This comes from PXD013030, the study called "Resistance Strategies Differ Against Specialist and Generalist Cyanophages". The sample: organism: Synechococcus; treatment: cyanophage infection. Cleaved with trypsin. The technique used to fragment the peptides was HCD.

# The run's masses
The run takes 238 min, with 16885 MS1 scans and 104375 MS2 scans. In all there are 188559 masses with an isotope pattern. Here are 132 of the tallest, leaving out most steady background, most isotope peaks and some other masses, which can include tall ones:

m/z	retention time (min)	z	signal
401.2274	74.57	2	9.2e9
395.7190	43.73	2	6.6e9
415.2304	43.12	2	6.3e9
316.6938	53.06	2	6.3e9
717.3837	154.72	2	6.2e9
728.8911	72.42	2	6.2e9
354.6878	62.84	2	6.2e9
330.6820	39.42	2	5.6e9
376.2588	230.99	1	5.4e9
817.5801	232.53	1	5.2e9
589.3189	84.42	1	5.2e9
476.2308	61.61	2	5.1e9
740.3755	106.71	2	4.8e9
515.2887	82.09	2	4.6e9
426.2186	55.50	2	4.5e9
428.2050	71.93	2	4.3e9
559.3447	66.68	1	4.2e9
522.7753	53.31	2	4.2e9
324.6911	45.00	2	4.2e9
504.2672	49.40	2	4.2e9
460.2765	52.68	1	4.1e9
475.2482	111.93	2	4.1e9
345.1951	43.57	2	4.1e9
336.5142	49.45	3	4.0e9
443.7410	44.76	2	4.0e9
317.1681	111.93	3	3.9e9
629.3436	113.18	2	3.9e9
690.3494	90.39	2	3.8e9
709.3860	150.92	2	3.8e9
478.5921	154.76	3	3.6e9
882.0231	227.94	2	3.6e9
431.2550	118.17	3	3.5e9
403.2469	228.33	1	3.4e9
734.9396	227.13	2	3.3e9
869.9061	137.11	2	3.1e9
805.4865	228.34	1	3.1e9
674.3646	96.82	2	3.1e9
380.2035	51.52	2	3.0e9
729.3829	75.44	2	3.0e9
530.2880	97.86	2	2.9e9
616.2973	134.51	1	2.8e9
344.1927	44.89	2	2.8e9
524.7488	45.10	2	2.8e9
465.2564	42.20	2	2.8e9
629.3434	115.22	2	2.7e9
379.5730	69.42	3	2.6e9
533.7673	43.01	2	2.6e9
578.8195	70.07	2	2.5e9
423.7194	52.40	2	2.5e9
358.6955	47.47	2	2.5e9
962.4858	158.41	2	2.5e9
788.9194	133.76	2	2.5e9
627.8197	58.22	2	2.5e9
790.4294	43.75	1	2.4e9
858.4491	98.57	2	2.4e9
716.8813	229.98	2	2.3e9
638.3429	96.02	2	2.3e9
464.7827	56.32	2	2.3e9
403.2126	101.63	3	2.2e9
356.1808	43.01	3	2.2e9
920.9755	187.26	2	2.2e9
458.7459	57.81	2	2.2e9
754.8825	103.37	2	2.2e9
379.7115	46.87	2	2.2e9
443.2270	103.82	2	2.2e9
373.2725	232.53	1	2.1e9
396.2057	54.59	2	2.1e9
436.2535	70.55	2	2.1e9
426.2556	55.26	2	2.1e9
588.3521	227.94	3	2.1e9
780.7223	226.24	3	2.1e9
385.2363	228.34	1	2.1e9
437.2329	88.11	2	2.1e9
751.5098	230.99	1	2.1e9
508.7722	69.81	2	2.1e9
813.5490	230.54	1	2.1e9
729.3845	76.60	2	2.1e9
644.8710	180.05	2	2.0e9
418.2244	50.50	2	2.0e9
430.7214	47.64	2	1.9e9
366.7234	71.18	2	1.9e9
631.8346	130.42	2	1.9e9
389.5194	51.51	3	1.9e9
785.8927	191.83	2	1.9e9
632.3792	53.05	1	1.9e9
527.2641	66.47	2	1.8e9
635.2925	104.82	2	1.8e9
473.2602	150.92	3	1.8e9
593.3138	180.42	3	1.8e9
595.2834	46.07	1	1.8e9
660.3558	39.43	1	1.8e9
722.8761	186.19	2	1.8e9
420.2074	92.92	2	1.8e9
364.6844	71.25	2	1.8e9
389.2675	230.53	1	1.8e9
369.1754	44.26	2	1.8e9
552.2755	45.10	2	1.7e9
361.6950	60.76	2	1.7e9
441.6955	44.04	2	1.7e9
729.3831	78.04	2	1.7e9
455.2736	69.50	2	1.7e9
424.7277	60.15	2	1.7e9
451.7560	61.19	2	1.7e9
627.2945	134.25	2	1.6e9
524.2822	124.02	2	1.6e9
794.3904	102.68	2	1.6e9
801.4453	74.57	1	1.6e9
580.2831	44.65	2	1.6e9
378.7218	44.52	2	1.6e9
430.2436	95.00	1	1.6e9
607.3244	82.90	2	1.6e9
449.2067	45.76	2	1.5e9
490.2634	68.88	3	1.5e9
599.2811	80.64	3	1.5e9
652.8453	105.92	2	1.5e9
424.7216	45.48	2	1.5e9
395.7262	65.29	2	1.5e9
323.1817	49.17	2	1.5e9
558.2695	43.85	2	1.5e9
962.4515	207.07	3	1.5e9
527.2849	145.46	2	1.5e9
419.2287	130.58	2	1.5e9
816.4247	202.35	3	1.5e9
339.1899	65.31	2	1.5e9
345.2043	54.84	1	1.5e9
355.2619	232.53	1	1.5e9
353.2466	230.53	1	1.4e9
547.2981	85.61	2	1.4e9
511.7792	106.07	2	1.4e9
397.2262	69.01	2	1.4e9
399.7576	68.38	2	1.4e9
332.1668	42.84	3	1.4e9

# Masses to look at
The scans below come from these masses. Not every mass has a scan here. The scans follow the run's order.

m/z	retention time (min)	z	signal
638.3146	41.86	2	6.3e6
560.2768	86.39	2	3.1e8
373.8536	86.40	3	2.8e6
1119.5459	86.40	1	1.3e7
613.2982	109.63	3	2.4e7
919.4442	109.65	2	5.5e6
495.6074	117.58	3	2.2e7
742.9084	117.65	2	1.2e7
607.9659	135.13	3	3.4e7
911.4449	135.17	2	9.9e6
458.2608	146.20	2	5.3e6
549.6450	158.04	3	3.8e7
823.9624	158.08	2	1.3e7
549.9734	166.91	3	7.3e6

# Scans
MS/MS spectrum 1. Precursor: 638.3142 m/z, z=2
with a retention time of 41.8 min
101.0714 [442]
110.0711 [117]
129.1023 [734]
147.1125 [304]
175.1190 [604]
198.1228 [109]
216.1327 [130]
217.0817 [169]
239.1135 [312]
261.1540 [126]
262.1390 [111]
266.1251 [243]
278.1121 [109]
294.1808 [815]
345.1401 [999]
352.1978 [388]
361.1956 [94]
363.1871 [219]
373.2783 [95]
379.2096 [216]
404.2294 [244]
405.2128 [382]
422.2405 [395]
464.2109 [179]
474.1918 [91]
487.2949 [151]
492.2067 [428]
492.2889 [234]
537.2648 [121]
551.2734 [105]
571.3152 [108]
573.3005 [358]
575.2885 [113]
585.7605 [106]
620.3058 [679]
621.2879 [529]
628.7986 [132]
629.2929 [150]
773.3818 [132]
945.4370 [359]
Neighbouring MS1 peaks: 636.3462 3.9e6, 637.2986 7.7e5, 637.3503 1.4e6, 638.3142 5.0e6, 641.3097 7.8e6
What each peak is:
* 101.07 = imm. Q
* 175.12 = y1
* 464.21 = y9-18^2+
* 487.29 = y4
* 537.26 = y10^2+
* 628.80 = prec-18^2+
* 629.29 = prec-17^2+
* 773.38 = y7
* 945.44 = y9
Call: GGSKGDGNDQAIR picked at isotope +1 - good, 85%

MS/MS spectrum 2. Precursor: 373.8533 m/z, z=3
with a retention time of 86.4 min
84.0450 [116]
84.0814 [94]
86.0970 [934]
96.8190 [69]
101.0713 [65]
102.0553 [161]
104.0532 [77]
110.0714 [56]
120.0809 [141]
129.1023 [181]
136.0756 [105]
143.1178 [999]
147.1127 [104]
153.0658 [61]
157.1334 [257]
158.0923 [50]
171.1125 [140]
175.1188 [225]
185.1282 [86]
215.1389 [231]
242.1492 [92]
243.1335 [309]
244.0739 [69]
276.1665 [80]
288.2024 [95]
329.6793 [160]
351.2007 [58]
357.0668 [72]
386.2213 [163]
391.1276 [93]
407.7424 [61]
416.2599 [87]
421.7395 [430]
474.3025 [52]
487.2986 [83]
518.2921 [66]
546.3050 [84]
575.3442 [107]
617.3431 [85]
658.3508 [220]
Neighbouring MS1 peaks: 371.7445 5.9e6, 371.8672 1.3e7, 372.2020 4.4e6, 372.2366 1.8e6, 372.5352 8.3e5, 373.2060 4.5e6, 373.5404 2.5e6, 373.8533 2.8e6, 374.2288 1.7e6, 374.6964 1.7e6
What each peak is:
* 84.05 = imm. E-18
* 86.10 = imm. L/I
* 101.07 = imm. Q
* 102.06 = imm. E
* 158.09 = y1-17
* 175.12 = y1
* 244.07 = b2-18
* 288.20 = y2
* 391.13 = b3
* 416.26 = y3
* 487.30 = y4
Call: C[+57.0215]TELEAQLR - firm, 99%

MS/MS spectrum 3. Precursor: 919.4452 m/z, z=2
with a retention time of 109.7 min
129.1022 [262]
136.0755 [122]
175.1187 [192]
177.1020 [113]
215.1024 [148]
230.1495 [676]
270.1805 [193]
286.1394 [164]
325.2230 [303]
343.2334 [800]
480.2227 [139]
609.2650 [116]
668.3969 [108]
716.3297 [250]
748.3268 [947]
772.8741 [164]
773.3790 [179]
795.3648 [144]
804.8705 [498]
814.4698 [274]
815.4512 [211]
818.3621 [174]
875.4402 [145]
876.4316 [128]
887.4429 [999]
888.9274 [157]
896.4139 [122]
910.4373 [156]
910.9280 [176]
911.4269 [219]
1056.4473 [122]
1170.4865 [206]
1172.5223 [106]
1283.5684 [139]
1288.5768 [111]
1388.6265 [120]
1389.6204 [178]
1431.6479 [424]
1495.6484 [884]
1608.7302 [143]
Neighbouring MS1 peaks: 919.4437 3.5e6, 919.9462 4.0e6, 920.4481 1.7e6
What each peak is:
* 175.12 = y1
* 230.15 = b2
* 325.22 = b3-18
* 343.23 = b3
* 480.22 = y4
* 609.27 = y5
* 668.40 = b6
* 716.33 = y13-64^2+
* 748.33 = y13^2+
* 772.87 = y14-64^2+
* 773.38 = y14-64^2+ iso1
* 795.36 = y7
* 804.87 = y14^2+
* 887.44 = prec-64^2+
* 896.41 = y8
* 910.44 = prec-18^2+
* 910.93 = prec-17^2+
* 911.43 = prec-17^2+ iso1
* 1056.45 = y9
* 1170.49 = y10
* 1283.57 = y11
* 1431.65 = y13-64
* 1495.65 = y13
* 1608.73 = y14
Call: TKLPDLNC[+57.0215]TSVESAM[+15.9949]R - firm, 99%

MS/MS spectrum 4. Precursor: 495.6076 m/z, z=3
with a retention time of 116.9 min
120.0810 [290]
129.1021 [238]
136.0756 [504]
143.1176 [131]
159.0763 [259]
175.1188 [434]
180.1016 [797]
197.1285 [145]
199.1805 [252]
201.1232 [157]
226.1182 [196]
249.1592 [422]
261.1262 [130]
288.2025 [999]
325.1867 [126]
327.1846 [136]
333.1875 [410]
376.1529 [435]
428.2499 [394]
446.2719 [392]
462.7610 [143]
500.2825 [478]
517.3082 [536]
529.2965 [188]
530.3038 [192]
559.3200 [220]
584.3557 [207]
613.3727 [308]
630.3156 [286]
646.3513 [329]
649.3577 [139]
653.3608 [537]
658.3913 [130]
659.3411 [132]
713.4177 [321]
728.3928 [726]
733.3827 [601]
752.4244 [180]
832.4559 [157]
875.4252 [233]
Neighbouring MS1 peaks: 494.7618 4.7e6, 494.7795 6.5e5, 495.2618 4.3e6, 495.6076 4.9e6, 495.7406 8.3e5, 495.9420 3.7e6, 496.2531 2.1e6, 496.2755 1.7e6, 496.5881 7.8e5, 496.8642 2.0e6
What each peak is:
* 175.12 = y1
* 325.19 = internal PQV
* 327.18 = b6^2+
* 333.19 = y3
* 428.25 = b4
* 446.27 = y4
* 500.28 = y5-17
* 517.31 = y5
* 646.35 = y6
* 653.36 = b6
* 733.38 = y7
* 752.42 = b7
* 832.46 = y8
Call: KGELPQVSEALASR - firm, 99%

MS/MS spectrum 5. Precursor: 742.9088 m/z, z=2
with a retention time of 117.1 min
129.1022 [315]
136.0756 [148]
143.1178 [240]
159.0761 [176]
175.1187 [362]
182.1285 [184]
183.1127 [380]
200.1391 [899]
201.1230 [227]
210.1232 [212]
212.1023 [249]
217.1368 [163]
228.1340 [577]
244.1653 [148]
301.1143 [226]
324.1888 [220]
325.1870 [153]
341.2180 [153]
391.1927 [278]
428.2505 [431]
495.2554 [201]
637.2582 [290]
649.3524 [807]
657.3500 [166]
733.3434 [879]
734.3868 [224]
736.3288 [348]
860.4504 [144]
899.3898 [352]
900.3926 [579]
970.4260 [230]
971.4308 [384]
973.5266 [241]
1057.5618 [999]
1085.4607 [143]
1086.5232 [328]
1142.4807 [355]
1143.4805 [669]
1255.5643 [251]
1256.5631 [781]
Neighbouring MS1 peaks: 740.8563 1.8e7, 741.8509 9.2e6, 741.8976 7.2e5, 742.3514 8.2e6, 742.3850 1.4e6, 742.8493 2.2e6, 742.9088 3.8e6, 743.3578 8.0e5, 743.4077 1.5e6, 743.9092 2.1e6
What each peak is:
* 175.12 = y1
* 428.25 = b4
* 734.39 = prec-17^2+
* 1057.56 = y10
Call: KGELPQVSEALASR - tentative, 60%

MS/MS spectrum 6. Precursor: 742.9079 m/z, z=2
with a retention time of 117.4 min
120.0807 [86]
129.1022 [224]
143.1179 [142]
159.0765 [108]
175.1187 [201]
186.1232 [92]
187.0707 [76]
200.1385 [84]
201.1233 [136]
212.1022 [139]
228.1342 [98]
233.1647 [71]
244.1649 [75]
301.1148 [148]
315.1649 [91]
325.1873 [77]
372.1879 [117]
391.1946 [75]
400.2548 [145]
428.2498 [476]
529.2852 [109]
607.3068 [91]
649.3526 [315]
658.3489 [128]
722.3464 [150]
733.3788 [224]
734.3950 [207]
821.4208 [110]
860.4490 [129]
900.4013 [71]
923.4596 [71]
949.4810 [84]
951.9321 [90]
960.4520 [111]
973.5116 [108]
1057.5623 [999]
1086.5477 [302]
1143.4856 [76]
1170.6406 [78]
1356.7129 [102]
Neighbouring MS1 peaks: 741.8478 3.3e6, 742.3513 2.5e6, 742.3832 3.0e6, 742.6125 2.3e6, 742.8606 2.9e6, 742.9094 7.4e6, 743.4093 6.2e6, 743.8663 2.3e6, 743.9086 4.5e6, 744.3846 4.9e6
The same neutral mass as scan 4, in a different charge state and at about the same time. The peaks in common include scan 4's b4, y1 and y7.
What each peak is:
* 159.08 = internal AS
* 175.12 = y1
* 186.12 = b2
* 187.07 = internal GE
* 200.14 = internal QV-28
* 228.13 = internal QV
* 315.16 = b3
* 325.19 = internal PQV
* 400.25 = a4
* 428.25 = b4
* 529.29 = y10^2+
* 733.38 = y7
* 734.40 = prec-17^2+
* 1057.56 = y10
* 1170.64 = y11
* 1356.71 = y13
Call: KGELPQVSEALASR - good, 90%

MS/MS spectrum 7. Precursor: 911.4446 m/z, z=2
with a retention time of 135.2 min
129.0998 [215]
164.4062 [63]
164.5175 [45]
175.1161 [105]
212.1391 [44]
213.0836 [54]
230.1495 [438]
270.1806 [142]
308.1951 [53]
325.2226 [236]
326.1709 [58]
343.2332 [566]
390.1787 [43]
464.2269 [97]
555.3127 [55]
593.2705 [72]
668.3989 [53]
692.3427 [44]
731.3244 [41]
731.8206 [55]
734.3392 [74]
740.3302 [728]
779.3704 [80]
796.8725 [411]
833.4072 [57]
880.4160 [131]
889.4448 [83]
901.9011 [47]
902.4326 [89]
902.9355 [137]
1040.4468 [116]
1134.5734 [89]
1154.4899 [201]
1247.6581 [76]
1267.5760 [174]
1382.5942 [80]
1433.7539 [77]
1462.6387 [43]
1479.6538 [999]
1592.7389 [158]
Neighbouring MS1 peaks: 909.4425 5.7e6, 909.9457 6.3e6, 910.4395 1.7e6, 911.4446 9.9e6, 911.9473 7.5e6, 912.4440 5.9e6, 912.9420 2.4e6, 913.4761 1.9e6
Against scan 3, this peptide measures about 16.00 Da lighter. Recurring here: scan 3's b2, b3, b6 and y1. Moved by the same mass: scan 3's y4 to 464.23, y5 to 593.27, y7 to 779.37, y8 to 880.42, y9 to 1040.45.
What each peak is:
* 175.12 = y1
* 212.14 = b2-18
* 230.15 = b2
* 325.22 = b3-18
* 326.17 = internal LPD
* 343.23 = b3
* 464.23 = y4
* 555.31 = b5
* 593.27 = y5
* 668.40 = b6
* 692.34 = y6
* 731.32 = y13-18^2+
* 731.82 = y13-17^2+
* 740.33 = y13^2+
* 779.37 = y7
* 796.87 = y14^2+
* 880.42 = y8
* 902.43 = prec-18^2+
* 902.94 = prec-17^2+
* 1040.45 = y9
* 1154.49 = y10
* 1267.58 = y11
* 1382.59 = y12
* 1462.64 = y13-17
* 1479.65 = y13
* 1592.74 = y14
Call: TKLPDLNC[+57.0215]TSVESAMR - firm, 99%

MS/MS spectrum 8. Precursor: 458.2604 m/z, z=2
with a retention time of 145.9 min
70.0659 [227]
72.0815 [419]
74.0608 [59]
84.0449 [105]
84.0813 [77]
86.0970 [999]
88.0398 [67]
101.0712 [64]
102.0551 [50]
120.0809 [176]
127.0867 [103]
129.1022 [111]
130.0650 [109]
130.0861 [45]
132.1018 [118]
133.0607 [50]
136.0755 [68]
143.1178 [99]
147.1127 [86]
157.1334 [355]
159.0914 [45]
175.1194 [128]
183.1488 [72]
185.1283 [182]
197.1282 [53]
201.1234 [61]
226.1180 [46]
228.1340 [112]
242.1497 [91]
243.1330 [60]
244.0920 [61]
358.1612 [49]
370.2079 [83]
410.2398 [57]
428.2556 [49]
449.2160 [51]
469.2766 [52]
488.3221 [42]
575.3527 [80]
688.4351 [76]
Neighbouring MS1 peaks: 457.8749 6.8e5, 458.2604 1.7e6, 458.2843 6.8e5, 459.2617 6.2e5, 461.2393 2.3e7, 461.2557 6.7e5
What each peak is:
* 74.06 = imm. T
* 84.04 = imm. Q-17
* 86.10 = imm. L/I
* 88.04 = imm. D
* 101.07 = imm. Q
* 132.10 = y1
* 157.13 = a2
* 185.13 = b2
* 242.15 = y2-18
* 243.13 = y2-17
* 358.16 = y3-17
* 410.24 = b5-18
* 428.26 = b5
Call: AIATALDQI - good, 90%

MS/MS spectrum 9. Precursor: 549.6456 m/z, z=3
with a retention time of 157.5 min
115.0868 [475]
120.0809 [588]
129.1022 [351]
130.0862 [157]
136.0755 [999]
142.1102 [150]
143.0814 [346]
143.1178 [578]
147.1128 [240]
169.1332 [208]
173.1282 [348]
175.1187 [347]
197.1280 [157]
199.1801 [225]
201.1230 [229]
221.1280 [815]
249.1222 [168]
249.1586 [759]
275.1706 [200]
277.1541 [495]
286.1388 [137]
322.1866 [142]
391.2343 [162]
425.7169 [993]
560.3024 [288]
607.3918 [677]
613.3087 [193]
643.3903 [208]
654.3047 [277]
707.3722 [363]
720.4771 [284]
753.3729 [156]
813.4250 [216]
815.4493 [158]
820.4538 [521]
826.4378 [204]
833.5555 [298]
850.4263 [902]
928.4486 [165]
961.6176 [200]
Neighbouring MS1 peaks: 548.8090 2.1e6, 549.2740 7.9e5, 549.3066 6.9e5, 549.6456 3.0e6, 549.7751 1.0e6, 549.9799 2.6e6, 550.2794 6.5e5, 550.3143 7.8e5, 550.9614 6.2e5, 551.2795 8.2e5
What each peak is:
* 115.09 = a2
* 129.10 = y1-18
* 130.09 = y1-17
* 143.08 = b2
* 147.11 = y1
* 607.39 = y5
* 643.39 = y11-17^2+
* 720.48 = y6
* 833.56 = y7
* 961.62 = y8
Call: AADSNNLQILPHILK - good, 90%

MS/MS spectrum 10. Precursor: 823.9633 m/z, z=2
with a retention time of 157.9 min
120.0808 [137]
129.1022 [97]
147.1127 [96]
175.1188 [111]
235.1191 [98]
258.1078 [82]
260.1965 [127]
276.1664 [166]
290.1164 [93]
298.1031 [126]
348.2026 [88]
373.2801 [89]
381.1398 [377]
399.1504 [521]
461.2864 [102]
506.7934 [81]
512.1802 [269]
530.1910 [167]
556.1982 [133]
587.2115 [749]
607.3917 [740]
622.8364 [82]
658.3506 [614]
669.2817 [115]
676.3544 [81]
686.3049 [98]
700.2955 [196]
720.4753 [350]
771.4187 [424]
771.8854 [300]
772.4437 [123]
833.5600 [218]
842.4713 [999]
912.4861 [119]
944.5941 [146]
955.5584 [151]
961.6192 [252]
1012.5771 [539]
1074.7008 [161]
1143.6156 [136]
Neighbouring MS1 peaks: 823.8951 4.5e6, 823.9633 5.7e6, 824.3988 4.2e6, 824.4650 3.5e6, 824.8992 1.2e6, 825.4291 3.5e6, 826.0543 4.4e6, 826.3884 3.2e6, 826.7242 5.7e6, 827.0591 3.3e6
Same neutral mass as scan 9, in a different charge state and at about the same time. The peaks in common include scan 9's y1, y5, y6, y7 and y8.
What each peak is:
* 129.10 = y1-18
* 147.11 = y1
* 258.11 = b3
* 260.20 = y2
* 348.20 = internal LPH
* 373.28 = y3
* 461.29 = internal ILPH
* 556.20 = b6-17
* 607.39 = y5
* 669.28 = b7-17
* 686.30 = b7
* 720.48 = y6
* 833.56 = y7
* 944.59 = y8-17
* 961.62 = y8
* 1074.70 = y9
Call: AADSNNLQILPHILK - firm, 99%

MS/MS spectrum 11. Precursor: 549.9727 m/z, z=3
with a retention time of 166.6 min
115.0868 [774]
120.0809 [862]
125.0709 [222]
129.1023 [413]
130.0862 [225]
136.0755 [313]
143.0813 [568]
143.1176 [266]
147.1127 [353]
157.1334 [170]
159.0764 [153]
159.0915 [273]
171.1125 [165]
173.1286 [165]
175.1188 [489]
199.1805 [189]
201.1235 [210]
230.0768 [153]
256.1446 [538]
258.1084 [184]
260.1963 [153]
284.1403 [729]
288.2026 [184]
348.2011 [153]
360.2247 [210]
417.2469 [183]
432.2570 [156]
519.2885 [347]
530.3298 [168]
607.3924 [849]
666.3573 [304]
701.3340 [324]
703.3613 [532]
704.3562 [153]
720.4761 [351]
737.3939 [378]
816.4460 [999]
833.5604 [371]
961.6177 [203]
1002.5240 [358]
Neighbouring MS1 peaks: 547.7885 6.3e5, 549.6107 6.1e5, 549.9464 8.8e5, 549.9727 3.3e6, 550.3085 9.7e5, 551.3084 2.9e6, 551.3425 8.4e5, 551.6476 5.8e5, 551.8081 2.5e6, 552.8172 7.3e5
Relative to scan 9, this peptide measures about 0.98 Da heavier. The peaks in common include scan 9's b2, y1, y5, y6, y7 and y8.
What each peak is:
* 115.09 = a2
* 125.07 = b2-18
* 129.10 = y1-18
* 130.09 = y1-17
* 143.08 = b2
* 147.11 = y1
* 258.11 = b3
* 260.20 = y2
* 348.20 = internal LPH
* 607.39 = y5
* 720.48 = y6
* 833.56 = y7
* 961.62 = y8
Call: AADSNN[+0.9840]LQILPHILK - tentative, 50% or AADSN[+0.9840]NLQILPHILK - tentative, 45%

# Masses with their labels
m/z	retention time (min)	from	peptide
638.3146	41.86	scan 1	GGSKGDGNDQAIR picked at isotope +1
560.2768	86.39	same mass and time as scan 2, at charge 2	C[+57.0215]TELEAQLR
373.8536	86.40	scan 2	C[+57.0215]TELEAQLR
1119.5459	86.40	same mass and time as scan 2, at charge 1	C[+57.0215]TELEAQLR
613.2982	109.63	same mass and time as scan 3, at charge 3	TKLPDLNC[+57.0215]TSVESAM[+15.9949]R
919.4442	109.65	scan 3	TKLPDLNC[+57.0215]TSVESAM[+15.9949]R
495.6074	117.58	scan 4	KGELPQVSEALASR
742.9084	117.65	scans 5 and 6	KGELPQVSEALASR
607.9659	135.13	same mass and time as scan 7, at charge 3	TKLPDLNC[+57.0215]TSVESAMR
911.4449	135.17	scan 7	TKLPDLNC[+57.0215]TSVESAMR
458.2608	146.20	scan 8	AIATALDQI
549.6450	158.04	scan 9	AADSNNLQILPHILK
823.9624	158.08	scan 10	AADSNNLQILPHILK
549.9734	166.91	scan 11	AADSNN[+0.9840]LQILPHILK (site uncertain)